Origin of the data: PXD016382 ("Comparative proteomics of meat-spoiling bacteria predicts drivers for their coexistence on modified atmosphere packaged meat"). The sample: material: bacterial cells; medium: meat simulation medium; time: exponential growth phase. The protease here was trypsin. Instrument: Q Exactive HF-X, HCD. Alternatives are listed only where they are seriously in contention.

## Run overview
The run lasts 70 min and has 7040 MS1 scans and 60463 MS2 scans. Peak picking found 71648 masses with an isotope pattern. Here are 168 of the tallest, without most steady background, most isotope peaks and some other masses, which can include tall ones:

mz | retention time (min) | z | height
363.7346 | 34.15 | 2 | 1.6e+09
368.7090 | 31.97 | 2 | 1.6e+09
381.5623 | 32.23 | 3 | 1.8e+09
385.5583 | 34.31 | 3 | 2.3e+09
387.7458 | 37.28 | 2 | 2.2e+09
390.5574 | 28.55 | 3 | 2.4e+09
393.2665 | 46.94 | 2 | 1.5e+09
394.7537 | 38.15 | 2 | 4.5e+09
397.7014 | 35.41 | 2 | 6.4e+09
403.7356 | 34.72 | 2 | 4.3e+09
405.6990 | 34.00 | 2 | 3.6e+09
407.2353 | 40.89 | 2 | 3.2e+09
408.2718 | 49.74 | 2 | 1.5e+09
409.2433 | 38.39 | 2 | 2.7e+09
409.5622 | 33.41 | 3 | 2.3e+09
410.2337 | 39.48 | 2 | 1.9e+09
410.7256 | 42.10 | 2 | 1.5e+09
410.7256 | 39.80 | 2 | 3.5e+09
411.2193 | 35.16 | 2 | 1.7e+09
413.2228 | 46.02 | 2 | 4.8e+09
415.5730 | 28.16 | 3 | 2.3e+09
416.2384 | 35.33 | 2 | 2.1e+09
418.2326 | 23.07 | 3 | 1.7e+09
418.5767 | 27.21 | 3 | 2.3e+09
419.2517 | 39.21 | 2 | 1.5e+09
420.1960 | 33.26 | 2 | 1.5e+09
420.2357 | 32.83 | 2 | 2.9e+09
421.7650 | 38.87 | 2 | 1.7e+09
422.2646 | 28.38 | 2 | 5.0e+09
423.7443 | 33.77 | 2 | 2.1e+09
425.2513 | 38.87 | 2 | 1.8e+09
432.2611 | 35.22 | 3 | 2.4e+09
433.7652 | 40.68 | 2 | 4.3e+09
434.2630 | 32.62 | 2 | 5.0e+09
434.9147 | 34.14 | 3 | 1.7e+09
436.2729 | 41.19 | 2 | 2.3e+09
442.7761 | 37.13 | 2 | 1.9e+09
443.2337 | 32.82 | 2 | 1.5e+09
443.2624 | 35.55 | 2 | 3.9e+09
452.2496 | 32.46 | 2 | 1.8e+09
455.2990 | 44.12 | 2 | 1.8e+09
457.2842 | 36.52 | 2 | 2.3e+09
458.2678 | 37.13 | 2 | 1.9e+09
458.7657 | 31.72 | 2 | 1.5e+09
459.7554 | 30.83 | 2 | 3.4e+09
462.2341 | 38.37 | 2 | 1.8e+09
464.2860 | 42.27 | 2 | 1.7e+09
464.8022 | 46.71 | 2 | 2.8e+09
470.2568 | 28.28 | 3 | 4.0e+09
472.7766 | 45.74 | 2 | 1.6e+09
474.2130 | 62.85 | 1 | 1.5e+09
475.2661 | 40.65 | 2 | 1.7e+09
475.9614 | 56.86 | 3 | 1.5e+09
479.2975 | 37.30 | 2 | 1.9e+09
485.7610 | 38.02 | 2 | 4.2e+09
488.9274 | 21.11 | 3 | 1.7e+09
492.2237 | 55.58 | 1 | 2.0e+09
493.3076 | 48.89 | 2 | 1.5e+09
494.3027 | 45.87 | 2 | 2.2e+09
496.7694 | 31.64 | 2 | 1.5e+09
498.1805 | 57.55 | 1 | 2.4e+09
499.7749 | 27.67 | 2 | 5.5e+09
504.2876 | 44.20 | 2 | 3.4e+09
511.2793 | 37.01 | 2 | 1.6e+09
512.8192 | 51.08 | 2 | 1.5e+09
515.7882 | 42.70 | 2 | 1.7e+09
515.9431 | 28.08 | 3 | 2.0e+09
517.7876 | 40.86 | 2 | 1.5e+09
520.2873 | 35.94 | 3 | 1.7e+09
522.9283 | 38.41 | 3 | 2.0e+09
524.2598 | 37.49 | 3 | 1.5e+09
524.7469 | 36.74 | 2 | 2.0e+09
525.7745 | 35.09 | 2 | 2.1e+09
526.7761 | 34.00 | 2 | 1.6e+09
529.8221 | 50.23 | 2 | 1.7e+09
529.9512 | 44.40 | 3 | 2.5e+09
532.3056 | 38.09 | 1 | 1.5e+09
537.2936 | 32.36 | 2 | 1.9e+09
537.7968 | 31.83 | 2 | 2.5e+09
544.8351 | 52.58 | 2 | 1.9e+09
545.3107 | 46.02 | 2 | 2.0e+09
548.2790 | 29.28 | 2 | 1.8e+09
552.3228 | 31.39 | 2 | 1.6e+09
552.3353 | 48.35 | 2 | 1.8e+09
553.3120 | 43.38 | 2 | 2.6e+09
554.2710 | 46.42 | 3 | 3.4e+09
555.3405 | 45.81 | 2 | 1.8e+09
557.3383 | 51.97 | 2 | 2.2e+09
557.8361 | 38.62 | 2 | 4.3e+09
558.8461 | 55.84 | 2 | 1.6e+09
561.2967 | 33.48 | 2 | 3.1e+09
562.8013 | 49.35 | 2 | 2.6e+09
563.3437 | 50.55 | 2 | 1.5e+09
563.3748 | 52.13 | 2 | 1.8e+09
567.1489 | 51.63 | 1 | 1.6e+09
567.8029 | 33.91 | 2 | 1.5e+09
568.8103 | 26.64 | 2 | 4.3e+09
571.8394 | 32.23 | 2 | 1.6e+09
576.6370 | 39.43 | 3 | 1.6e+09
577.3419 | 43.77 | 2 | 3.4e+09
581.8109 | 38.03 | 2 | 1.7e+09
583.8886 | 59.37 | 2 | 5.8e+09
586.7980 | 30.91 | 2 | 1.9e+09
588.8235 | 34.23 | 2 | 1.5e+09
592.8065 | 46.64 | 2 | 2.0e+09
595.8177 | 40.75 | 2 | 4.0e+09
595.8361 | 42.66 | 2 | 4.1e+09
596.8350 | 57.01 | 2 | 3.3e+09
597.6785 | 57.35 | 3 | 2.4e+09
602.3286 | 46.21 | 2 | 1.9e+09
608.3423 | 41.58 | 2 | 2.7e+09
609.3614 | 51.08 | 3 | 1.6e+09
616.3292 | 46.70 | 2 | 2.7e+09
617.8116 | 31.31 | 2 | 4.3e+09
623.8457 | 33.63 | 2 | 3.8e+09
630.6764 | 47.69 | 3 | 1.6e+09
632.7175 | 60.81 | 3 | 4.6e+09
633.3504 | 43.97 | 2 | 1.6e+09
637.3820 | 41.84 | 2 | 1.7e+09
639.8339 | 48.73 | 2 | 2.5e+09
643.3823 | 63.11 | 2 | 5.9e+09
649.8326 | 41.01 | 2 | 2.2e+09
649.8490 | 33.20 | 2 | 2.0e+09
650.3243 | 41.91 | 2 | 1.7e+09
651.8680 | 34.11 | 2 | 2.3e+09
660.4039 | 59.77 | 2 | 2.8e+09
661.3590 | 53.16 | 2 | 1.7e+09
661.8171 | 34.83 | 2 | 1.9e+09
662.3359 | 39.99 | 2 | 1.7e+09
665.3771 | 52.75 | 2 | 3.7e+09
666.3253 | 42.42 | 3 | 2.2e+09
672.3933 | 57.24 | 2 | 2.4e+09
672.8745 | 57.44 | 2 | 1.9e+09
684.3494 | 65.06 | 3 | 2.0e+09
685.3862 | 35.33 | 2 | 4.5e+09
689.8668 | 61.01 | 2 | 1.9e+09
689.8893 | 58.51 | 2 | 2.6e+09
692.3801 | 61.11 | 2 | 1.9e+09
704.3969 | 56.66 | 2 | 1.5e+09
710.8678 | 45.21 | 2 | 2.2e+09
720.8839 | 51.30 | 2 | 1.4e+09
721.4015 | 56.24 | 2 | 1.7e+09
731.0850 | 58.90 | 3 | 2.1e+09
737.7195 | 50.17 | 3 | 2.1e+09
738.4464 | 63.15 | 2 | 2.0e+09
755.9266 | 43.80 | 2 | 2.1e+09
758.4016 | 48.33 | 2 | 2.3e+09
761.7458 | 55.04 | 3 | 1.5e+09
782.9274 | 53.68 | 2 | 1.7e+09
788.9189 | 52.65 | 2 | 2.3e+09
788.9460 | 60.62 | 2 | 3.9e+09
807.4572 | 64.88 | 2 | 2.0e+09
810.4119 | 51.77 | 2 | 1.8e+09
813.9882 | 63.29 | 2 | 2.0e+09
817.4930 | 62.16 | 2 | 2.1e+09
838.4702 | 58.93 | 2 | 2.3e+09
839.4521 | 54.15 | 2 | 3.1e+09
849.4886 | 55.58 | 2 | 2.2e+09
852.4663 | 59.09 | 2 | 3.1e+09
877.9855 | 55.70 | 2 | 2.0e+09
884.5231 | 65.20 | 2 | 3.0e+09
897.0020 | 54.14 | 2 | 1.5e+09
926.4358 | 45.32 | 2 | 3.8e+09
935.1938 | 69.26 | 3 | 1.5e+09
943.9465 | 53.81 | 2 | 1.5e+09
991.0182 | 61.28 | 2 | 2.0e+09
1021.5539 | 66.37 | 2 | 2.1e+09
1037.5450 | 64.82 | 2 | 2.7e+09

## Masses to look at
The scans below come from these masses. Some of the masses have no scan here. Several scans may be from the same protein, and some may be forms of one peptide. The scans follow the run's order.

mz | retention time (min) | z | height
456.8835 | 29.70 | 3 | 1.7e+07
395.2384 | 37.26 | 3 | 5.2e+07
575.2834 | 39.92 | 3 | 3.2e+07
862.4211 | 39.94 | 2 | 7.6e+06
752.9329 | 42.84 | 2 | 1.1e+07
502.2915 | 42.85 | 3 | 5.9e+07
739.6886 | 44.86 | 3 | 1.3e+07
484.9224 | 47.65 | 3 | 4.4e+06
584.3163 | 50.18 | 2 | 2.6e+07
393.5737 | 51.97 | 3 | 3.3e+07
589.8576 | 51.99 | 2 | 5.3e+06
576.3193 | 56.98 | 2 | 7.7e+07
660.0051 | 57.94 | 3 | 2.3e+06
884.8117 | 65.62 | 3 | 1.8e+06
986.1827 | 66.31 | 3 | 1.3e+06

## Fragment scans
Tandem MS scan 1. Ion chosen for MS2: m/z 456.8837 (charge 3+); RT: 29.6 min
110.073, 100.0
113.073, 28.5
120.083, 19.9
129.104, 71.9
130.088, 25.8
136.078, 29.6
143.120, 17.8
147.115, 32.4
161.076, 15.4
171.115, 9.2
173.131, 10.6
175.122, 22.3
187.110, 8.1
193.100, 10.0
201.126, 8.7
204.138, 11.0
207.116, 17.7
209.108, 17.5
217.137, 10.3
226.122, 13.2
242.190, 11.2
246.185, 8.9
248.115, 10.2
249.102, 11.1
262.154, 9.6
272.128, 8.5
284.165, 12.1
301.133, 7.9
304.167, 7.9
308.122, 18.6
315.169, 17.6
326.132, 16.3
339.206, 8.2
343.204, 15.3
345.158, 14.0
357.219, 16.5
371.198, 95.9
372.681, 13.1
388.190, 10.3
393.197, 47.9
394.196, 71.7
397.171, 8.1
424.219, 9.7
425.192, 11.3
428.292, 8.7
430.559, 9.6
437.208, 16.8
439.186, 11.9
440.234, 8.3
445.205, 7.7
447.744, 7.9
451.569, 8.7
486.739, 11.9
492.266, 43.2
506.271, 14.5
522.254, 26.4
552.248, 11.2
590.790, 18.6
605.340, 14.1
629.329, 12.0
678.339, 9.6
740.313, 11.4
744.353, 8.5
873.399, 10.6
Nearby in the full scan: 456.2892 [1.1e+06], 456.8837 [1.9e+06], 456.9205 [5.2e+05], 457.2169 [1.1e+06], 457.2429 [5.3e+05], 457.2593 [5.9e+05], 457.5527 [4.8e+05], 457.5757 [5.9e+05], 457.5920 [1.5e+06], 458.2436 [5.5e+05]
Assignment: GMHAVEDHVMSR, probability 99%
Assignments: 110.073 is immonium H, 161.076 is a2, 175.122 is y1, 262.154 is y2, 308.122 is b3-H2O, 315.169 is y5 2+, 326.132 is b3, 372.681 is y6 2+, 393.197 is y3, 394.196 is y10 3+, 397.171 is b4, 437.208 is y7 2+, 439.186 is b8 2+, 486.739 is y8 2+, 492.266 is y4, 522.254 is y9 2+, 590.790 is y10 2+, 629.329 is y5, 740.313 is b7, 744.353 is y6, 873.399 is y7

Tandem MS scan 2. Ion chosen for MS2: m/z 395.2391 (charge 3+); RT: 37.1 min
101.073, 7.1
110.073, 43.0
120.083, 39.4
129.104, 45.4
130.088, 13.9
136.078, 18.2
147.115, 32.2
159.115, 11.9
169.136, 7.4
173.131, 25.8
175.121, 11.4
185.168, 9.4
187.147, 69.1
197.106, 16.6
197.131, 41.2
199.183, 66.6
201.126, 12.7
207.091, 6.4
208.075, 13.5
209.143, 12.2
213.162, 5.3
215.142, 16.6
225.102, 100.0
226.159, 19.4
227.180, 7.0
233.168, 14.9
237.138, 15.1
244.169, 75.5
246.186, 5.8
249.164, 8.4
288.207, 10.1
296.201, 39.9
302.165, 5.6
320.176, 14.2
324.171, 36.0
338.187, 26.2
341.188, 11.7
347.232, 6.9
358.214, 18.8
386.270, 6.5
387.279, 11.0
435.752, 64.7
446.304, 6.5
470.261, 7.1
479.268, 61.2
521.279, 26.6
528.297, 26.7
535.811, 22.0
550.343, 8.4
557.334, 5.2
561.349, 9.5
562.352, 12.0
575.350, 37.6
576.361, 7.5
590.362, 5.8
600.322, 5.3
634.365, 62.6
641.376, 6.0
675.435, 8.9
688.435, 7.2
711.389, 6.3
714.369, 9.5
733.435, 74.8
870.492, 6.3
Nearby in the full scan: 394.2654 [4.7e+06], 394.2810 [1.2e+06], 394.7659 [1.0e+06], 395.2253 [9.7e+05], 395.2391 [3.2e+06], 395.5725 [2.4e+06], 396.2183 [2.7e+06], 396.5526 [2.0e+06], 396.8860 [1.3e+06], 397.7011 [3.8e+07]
Assignment: LISHVLYNPK, probability 99%
Assignments: 110.073 is immonium H, 129.104 is y1-H2O, 130.088 is y1-NH3, 136.078 is immonium Y, 147.115 is y1, 173.131 is int IS-CO, 185.168 is int VL-CO, 197.106 is int SH-CO, 199.183 is a2, 201.126 is int IS, 207.091 is int SH-H2O, 209.143 is int HV-CO, 213.162 is int VL, 225.102 is int SH, 226.159 is y2-H2O, 227.180 is b2, 237.138 is int HV, 244.169 is y2, 296.201 is b3-H2O, 320.176 is int ISH-H2O, 324.171 is int SHV, 338.187 is int ISH, 341.188 is y3-NH3, 358.214 is y3, 435.752 is y7 2+, 470.261 is y8-H2O 2+, 479.268 is y8 2+, 521.279 is y4, 535.811 is y9 2+, 550.343 is b5, 634.365 is y5, 733.435 is y6, 870.492 is y7

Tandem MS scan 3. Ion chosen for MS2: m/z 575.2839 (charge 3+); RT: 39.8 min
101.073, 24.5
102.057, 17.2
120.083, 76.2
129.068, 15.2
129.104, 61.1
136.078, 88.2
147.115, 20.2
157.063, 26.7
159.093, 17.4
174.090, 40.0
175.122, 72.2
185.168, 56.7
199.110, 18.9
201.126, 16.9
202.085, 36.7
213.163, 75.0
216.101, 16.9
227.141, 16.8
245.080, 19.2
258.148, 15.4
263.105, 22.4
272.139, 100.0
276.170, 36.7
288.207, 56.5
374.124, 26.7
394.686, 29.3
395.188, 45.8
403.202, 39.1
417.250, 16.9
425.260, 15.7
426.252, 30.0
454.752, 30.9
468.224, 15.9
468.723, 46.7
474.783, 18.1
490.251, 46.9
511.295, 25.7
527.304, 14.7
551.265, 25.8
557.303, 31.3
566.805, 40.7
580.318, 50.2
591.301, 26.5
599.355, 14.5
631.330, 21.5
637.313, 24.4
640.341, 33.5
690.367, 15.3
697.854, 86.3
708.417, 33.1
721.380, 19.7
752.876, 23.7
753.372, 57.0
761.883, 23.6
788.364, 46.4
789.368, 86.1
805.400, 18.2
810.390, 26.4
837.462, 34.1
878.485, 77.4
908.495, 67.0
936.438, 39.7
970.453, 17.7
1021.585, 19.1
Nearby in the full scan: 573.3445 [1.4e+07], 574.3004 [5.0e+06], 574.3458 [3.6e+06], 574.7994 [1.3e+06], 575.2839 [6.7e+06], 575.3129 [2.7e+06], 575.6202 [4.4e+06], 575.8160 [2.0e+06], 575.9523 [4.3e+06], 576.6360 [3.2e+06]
Assignment: NSQDEEIAEKYELR, probability 99%
Assignments: 101.073 is immonium Q, 102.057 is immonium E, 136.078 is immonium Y, 174.090 is a2, 175.122 is y1, 202.085 is b2, 288.207 is y2, 374.124 is int DEE, 417.250 is y3, 454.752 is y7 2+, 511.295 is y8 2+, 580.318 is y4, 631.330 is y10-H2O 2+, 640.341 is y10 2+, 697.854 is y11 2+, 708.417 is y5, 752.876 is y12-H2O 2+, 753.372 is y12-NH3 2+, 761.883 is y12 2+, 805.400 is y13 2+, 837.462 is y6, 908.495 is y7, 1021.585 is y8

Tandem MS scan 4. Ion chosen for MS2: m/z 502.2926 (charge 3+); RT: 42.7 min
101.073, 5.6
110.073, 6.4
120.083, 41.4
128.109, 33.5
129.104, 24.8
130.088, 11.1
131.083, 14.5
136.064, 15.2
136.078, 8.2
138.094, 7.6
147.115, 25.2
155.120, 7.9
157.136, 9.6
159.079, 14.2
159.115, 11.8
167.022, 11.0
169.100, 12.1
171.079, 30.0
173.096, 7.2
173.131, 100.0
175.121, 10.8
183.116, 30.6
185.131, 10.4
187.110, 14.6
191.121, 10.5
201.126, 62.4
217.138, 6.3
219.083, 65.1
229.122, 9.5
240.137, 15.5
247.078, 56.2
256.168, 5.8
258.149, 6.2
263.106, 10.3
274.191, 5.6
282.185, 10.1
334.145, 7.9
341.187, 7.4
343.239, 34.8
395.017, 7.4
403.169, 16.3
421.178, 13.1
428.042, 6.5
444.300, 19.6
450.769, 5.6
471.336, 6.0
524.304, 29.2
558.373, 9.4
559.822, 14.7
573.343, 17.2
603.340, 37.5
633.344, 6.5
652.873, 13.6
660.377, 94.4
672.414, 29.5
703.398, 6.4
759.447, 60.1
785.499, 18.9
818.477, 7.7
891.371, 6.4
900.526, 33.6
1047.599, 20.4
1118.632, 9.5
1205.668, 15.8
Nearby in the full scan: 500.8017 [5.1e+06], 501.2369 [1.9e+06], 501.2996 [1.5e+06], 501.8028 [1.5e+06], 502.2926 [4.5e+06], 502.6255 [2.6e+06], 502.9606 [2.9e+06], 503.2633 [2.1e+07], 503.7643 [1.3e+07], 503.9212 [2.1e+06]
Assignment: VTVSAFDINSKPVK, probability 99%
Assignments: 120.083 is immonium F, 129.104 is y1-H2O, 130.088 is y1-NH3, 131.083 is int SA-CO, 147.115 is y1, 159.079 is int SA, 159.115 is int VS-CO, 169.100 is int VS-H2O, 173.131 is a2, 183.116 is b2-H2O, 187.110 is int VS, 201.126 is b2, 229.122 is int DI, 240.137 is int VSA-H2O, 258.149 is int VSA, 263.106 is int FD, 282.185 is b3-H2O, 334.145 is int AFD, 343.239 is y3, 421.178 is int SAFD, 450.769 is y8 2+, 471.336 is y4, 524.304 is y9 2+, 558.373 is y5, 559.822 is y10 2+, 603.340 is y11 2+, 652.873 is y12 2+, 672.414 is y6, 703.398 is y13 2+, 785.499 is y7, 900.526 is y8, 1047.599 is y9, 1118.632 is y10, 1205.668 is y11
Likely co-fragmented peptide: DMVSEGVLR, 2+, precursor 503.26. Ions: 175.121 is y1, 247.078 is b2, 444.300 is y4, 573.343 is y5, 660.377 is y6, 759.447 is y7

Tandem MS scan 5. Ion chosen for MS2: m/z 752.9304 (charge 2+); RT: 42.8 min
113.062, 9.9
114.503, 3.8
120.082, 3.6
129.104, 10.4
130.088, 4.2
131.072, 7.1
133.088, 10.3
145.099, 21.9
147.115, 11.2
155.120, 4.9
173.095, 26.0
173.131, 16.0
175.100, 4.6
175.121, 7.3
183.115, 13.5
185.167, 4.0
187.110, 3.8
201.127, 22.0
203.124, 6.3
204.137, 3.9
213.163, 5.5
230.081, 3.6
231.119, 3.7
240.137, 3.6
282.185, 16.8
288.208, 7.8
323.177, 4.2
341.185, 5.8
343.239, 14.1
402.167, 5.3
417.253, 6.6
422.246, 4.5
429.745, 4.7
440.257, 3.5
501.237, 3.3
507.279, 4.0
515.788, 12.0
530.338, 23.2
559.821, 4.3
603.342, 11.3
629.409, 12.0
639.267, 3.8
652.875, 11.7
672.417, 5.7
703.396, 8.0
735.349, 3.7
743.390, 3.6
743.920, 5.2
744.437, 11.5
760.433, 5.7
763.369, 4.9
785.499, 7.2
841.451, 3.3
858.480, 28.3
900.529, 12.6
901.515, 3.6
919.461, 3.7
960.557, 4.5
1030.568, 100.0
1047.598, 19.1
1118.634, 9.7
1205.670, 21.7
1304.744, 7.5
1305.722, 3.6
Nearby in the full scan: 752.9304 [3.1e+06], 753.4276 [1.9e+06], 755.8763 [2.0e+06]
The same neutral mass as scan 4, in a different charge state and at about the same time. Recurring here: scan 4's y8, y9, y10, y10 2+, y11, y11 2+, y12 2+ and y13 2+.
Assignment: VTVSAFDINSKPVK, probability 99%
Assignments: 120.082 is immonium F, 129.104 is y1-H2O, 130.088 is y1-NH3, 147.115 is y1, 173.131 is a2, 183.115 is b2-H2O, 187.110 is int VS, 201.127 is b2, 282.185 is b3-H2O, 343.239 is y3, 440.257 is b5-H2O, 515.788 is y9-NH3 2+, 559.821 is y10 2+, 603.342 is y11 2+, 652.875 is y12 2+, 672.417 is y6, 703.396 is y13 2+, 743.920 is p-H2O 2+, 785.499 is y7, 900.529 is y8, 1030.568 is y9-NH3, 1047.598 is y9, 1118.634 is y10, 1205.670 is y11, 1304.744 is y12

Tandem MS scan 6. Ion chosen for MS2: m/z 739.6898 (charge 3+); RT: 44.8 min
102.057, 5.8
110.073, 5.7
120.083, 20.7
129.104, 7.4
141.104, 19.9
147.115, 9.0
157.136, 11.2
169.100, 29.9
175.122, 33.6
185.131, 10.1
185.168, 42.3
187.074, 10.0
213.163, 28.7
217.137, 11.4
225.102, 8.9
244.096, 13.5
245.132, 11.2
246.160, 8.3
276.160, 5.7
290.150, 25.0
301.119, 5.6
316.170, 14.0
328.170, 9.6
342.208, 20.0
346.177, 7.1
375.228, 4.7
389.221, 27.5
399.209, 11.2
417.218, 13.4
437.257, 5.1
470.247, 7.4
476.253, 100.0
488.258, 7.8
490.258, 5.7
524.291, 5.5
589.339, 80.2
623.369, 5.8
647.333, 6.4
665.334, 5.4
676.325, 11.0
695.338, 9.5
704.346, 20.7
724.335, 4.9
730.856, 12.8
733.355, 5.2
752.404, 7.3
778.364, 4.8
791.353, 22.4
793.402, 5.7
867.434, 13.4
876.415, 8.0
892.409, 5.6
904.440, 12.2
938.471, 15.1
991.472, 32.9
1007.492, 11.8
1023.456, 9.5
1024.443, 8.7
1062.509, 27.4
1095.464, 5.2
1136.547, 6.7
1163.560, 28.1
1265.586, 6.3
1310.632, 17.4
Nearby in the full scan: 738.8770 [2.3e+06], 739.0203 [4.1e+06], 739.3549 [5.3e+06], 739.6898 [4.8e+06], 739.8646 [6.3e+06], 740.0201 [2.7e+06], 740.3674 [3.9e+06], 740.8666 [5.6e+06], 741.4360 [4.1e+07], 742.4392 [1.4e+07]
Assignment: IVSHSVEDACLAGGEGCLSVDR, probability 99%
Assignments: 102.057 is immonium E, 110.073 is immonium H, 157.136 is int LA-CO, 175.122 is y1, 185.131 is int LA, 185.168 is a2, 187.074 is int DA, 213.163 is b2, 225.102 is int SH, 244.096 is int GGE, 290.150 is y2, 301.119 is int GGEG, 389.221 is y3, 437.257 is b4, 476.253 is y4, 524.291 is b5, 589.339 is y5, 724.335 is y15-H2O 2+, 752.404 is b7, 867.434 is b8, 938.471 is b9, 1136.547 is b11-H2O

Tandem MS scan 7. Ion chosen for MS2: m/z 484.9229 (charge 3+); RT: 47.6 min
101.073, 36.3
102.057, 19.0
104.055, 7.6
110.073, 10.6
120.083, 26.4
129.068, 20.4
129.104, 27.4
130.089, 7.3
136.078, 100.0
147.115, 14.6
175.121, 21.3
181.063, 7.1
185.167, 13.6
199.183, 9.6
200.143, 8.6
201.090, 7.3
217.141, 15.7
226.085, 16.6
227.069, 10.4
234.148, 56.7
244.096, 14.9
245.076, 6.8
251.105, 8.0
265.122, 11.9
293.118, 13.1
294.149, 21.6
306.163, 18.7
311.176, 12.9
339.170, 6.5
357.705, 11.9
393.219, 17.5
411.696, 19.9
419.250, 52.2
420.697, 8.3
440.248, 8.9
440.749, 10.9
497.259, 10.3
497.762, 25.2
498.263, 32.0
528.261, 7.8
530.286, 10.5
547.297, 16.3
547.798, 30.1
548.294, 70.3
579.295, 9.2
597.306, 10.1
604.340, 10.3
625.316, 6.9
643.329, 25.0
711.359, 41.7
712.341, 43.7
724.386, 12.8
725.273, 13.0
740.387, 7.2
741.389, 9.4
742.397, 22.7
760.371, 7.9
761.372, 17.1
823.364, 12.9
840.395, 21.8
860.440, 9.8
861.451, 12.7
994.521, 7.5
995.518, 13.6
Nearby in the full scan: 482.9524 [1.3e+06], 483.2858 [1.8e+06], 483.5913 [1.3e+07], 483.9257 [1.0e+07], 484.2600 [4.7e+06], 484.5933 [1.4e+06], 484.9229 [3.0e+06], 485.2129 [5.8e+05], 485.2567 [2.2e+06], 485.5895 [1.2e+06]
Assignment: FTHSLGVYEIMR, probability 99%
Assignments: 102.057 is immonium E, 104.055 is immonium M, 110.073 is immonium H, 120.083 is immonium F, 136.078 is immonium Y, 175.121 is y1, 306.163 is y2, 419.250 is y3, 530.286 is y4-H2O, 548.294 is y4, 625.316 is b6-H2O, 643.329 is b6, 711.359 is y5, 724.386 is b7-H2O, 742.397 is b7

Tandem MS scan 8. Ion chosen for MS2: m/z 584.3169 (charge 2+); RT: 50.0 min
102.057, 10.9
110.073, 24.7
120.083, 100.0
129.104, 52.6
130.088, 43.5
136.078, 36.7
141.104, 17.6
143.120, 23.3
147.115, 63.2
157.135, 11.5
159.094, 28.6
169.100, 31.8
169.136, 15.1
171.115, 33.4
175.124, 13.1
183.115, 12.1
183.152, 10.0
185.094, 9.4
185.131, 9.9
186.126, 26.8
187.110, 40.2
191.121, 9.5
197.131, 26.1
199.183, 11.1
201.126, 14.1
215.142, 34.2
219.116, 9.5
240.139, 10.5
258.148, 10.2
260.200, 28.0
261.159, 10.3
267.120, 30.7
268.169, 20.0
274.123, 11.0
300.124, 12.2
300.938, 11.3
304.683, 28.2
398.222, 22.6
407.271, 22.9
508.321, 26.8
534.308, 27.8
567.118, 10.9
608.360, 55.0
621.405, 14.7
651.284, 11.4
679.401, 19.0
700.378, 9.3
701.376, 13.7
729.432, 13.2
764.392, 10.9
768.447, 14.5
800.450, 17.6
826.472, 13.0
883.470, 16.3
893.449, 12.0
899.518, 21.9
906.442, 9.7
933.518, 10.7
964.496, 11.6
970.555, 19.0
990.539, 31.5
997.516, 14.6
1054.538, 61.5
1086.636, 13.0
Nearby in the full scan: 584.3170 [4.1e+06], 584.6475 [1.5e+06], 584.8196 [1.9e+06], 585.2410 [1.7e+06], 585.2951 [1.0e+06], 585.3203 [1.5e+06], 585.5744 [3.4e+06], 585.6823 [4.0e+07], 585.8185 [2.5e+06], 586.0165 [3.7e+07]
Assignment: IGNDM(+15.99)LTFLK, probability 99%
Assignments: 120.083 is immonium F, 129.104 is y1-H2O, 130.088 is y1-NH3, 143.120 is a2, 147.115 is y1, 171.115 is b2, 260.200 is y2, 407.271 is y3, 508.321 is y4, 621.405 is y5, 768.447 is y6, 883.470 is y7, 933.518 is y8-CH4SO, 990.539 is y9-CH4SO, 997.516 is y8, 1054.538 is y9

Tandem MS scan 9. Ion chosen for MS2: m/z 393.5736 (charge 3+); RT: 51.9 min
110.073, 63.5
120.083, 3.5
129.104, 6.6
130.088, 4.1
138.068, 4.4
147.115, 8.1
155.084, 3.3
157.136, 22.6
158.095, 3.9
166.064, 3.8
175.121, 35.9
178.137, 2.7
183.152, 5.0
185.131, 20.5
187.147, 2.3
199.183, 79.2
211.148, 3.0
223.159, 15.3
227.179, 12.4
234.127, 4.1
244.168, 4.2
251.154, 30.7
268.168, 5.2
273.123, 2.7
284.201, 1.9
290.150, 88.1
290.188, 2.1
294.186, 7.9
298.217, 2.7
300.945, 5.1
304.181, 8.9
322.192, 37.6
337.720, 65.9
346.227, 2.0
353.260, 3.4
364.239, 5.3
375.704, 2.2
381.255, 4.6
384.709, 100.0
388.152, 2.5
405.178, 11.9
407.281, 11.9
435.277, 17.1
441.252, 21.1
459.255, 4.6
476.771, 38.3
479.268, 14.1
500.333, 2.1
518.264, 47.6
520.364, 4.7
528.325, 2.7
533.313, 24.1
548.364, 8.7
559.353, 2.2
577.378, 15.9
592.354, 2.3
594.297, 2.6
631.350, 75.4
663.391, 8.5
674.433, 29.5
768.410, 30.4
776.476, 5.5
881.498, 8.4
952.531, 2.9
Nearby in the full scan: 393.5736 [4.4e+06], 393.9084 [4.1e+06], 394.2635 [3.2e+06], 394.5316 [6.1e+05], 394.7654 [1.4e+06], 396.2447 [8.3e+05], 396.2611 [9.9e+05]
Assignment: IIALHLLDDR, probability 99%
Assignments: 110.073 is immonium H, 157.136 is int IA-CO, 158.095 is y1-NH3, 175.121 is y1, 185.131 is int IA, 199.183 is a2, 223.159 is int LH-CO, 227.179 is b2, 251.154 is int LH, 273.123 is y2-NH3, 290.150 is y2, 298.217 is b3, 322.192 is int ALH, 364.239 is int LHL, 375.704 is y6-H2O 2+, 384.709 is y6 2+, 388.152 is y3-NH3, 405.178 is y3, 435.277 is int IALH, 441.252 is y7 2+, 476.771 is y8 2+, 479.268 is int HLLD, 518.264 is y4, 520.364 is a5, 533.313 is y9 2+, 548.364 is b5, 631.350 is y5, 768.410 is y6, 881.498 is y7, 952.531 is y8

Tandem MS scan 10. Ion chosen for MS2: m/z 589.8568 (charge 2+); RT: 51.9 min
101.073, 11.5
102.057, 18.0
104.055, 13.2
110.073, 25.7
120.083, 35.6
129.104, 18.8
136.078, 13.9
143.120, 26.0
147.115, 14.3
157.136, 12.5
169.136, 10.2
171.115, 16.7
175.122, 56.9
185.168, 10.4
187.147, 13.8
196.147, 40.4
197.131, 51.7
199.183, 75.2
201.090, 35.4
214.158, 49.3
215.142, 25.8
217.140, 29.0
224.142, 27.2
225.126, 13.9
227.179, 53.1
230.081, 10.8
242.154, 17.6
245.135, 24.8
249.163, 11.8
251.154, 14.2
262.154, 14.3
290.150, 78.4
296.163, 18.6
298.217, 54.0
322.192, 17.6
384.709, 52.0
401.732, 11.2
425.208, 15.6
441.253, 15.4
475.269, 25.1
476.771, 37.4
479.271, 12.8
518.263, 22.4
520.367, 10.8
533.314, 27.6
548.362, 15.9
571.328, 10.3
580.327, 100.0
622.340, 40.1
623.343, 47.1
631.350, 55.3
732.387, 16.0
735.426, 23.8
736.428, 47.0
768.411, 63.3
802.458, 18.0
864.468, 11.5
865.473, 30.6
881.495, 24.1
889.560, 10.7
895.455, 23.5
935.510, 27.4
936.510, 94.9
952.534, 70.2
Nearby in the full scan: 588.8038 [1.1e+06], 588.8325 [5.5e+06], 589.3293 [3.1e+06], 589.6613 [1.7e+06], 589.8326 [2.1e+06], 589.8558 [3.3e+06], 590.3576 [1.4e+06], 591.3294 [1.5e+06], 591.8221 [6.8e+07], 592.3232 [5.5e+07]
The same neutral mass as scan 9, in a different charge state and at about the same time. Shared peaks include that scan's y5, y6, y6 2+, y7, y7 2+, y8, y8 2+ and y9 2+.
Assignment: IIALHLLDDR, probability 99%
Assignments: 110.073 is immonium H, 175.122 is y1, 199.183 is a2, 227.179 is b2, 251.154 is int LH, 290.150 is y2, 298.217 is b3, 322.192 is int ALH, 384.709 is y6 2+, 441.253 is y7 2+, 476.771 is y8 2+, 479.271 is int HLLD, 518.263 is y4, 520.367 is a5, 533.314 is y9 2+, 548.362 is b5, 631.350 is y5, 768.411 is y6, 864.468 is y7-NH3, 881.495 is y7, 889.560 is b8, 935.510 is y8-NH3, 952.534 is y8

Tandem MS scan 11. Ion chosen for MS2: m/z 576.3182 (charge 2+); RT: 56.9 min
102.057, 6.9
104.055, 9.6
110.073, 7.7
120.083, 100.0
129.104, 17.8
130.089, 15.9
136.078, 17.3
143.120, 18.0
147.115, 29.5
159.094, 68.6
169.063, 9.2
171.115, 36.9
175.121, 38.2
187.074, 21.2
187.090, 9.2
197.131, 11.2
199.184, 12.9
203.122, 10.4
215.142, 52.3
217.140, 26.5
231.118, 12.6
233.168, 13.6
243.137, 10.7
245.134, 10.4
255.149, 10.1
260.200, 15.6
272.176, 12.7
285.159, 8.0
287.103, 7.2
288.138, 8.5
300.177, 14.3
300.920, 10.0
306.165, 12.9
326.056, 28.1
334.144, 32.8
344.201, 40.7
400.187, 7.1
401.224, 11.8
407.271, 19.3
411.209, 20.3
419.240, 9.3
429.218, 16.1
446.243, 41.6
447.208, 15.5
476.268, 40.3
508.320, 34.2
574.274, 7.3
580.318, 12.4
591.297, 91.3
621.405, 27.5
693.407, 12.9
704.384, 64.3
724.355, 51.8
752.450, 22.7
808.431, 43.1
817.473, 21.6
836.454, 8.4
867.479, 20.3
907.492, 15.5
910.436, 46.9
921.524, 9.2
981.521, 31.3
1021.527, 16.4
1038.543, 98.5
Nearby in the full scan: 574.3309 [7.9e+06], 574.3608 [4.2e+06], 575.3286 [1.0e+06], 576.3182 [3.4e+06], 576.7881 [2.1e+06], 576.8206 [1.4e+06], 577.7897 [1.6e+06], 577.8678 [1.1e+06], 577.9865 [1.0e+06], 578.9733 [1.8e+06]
Compared with scan 8, this peptide measures about 16.00 Da lighter. The peaks in common include scan 8's b2, y1, y2, y3, y4 and y5. Moved by the same mass: scan 8's y6 to 752.450, y7 to 867.479, y8 to 981.521, y9 to 1038.543.
Assignment: IGNDMLTFLK, probability 99%
Assignments: 104.055 is immonium M, 120.083 is immonium F, 129.104 is y1-H2O, 130.089 is y1-NH3, 143.120 is a2, 147.115 is y1, 171.115 is b2, 260.200 is y2, 285.159 is b3, 287.103 is int GND, 400.187 is b4, 407.271 is y3, 508.320 is y4, 621.405 is y5, 752.450 is y6, 867.479 is y7, 981.521 is y8, 1038.543 is y9
Likely co-fragmented peptide: EIWFMGVDR, 2+, precursor 576.79. Ions: 175.121 is y1, 243.137 is b2, 429.218 is b3, 446.243 is y4, 724.355 is y6, 910.436 is y7

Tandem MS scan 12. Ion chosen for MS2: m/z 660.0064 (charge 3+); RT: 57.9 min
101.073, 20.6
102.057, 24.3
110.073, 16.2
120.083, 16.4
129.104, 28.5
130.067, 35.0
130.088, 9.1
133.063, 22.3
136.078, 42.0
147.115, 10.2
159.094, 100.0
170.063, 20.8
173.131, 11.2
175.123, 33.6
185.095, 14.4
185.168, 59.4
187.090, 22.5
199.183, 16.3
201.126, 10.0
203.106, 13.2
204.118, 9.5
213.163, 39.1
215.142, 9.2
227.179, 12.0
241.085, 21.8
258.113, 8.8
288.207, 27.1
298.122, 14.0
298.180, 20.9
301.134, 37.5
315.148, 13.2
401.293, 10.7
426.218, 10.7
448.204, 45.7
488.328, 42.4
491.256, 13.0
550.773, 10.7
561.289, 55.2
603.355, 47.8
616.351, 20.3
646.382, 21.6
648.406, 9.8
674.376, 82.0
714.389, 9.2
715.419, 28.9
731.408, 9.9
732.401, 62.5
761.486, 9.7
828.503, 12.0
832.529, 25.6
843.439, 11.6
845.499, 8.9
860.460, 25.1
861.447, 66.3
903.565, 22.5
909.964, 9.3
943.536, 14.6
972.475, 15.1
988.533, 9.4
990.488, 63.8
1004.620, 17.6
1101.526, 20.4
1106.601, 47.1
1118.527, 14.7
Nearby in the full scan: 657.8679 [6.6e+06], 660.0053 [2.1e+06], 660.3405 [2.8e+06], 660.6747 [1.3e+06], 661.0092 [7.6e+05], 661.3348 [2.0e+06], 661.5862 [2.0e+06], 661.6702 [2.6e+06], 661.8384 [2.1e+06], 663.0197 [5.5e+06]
Assignment: YHFLIWQEEEDSILR, probability 99%
Assignments: 101.073 is immonium Q, 102.057 is immonium E, 110.073 is immonium H, 120.083 is immonium F, 136.078 is immonium Y, 159.094 is immonium W, 173.131 is int SI-CO, 175.123 is y1, 199.183 is int LI-CO, 201.126 is int SI, 227.179 is int LI, 258.113 is int QE, 288.207 is y2, 301.134 is b2, 315.148 is int WQ, 401.293 is y3, 448.204 is b3, 488.328 is y4, 550.773 is b8-NH3 2+, 561.289 is b4, 603.355 is y5, 646.382 is a5, 674.376 is b5, 714.389 is y6-H2O, 732.401 is y6, 843.439 is y7-H2O, 860.460 is b6, 861.447 is y7, 972.475 is y8-H2O, 990.488 is y8, 1101.526 is y9-NH3

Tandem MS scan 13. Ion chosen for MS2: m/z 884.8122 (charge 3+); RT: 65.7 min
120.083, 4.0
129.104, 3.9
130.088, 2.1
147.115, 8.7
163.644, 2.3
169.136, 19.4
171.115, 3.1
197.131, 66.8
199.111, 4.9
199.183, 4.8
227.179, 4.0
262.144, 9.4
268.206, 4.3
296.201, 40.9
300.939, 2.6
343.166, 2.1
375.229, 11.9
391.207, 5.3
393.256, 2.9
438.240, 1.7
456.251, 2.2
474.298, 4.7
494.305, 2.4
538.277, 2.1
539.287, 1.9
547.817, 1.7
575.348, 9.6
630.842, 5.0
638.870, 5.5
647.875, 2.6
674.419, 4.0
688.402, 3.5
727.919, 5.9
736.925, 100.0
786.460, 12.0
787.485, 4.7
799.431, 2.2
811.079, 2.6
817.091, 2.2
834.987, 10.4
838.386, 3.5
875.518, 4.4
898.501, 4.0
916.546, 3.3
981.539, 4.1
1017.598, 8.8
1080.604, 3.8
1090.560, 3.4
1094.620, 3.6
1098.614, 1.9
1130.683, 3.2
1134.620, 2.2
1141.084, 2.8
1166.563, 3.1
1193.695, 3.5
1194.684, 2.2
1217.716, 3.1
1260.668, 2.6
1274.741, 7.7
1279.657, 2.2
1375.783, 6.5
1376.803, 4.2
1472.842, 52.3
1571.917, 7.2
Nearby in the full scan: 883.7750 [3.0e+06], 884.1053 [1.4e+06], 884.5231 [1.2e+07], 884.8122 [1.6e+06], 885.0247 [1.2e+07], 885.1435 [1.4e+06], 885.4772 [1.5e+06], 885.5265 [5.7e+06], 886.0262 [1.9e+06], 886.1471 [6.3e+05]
Assignment: IILDPHTEVNQILSQINADFPM(+15.99)K, probability 80%
Assignments: 120.083 is immonium F, 129.104 is y1-H2O, 130.088 is y1-NH3, 147.115 is y1, 199.183 is a2, 227.179 is b2, 391.207 is y3, 538.277 is y4, 630.842 is b11 2+, 838.386 is y7, 1090.560 is y19-H2O 2+, 1166.563 is y10, 1260.668 is b11, 1279.657 is y11

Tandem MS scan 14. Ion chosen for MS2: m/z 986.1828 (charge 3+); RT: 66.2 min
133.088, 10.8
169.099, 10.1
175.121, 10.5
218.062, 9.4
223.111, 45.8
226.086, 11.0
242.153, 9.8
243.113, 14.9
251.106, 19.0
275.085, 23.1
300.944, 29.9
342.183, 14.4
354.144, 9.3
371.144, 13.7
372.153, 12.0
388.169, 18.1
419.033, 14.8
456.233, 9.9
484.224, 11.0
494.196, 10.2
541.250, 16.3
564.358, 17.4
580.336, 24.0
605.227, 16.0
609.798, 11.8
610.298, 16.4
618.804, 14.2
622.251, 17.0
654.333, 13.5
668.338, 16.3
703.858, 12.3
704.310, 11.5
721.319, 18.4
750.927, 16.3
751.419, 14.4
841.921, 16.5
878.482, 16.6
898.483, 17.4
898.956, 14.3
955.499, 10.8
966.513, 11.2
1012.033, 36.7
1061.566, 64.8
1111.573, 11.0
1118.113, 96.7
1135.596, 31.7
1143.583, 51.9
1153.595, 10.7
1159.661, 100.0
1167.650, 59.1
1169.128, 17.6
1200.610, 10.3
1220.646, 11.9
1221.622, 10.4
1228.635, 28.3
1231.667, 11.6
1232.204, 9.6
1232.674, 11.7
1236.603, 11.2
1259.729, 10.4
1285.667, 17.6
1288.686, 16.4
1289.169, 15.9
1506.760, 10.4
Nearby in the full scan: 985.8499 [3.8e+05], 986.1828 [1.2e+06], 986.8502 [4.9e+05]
Assignment: SYENQVIVNLISSQIDADRMDYLLR at M+1, probability 90%
Assignments: 175.121 is y1, 223.111 is a2, 242.153 is int QI, 243.113 is int NQ, 251.106 is b2, 342.183 is int NQV, 354.144 is int ENQ-H2O, 372.153 is int ENQ, 494.196 is b4, 564.358 is y4, 605.227 is b5-NH3, 622.251 is b5, 704.310 is b6-NH3, 721.319 is b6, 841.921 is y14 2+, 966.513 is y7, 1012.033 is y17 2+, 1061.566 is y18 2+, 1118.113 is y19 2+, 1143.583 is b10-NH3, 1167.650 is y20 2+, 1231.667 is y21 2+, 1288.686 is y22 2+

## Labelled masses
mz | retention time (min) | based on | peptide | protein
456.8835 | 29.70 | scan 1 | GMHAVEDHVMSR | ywfO
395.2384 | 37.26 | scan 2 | LISHVLYNPK | defB
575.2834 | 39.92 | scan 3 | NSQDEEIAEKYELR | defB
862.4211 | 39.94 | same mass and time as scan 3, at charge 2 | NSQDEEIAEKYELR | defB
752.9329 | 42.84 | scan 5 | VTVSAFDINSKPVK | defB
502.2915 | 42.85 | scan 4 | VTVSAFDINSKPVK | defB
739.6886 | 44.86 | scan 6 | IVSHSVEDACLAGGEGCLSVDR | defB
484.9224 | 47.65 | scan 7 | FTHSLGVYEIMR | ywfO
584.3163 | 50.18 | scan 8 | IGNDM(+15.99)LTFLK | defB
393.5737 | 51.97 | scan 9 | IIALHLLDDR | defB
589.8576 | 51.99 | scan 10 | IIALHLLDDR | defB
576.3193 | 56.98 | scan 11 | IGNDMLTFLK | defB
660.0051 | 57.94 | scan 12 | YHFLIWQEEEDSILR | ywfO
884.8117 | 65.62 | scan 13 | IILDPHTEVNQILSQINADFPM(+15.99)K (uncertain) | ywfO, if the peptide is right
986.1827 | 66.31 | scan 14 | SYENQVIVNLISSQIDADRMDYLLR at M+1 | ywfO

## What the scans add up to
- Scans 1, 7, 12 and 14: 4 peptides of HD domain-containing protein (ywfO, A0A1D2L269). These scans cover residues 59-70, 157-181, 215-226 and 293-307 of its 436 residues. Scan 13 may belong here too.
- Scans 2, 3, 4, 5, 6, 8, 9, 10 and 11: 6 peptides of Peptide deformylase (defB, A0A1D2K9P2). These scans cover residues 33-56, 72-81, 84-115 and 127-140 of its 183 residues.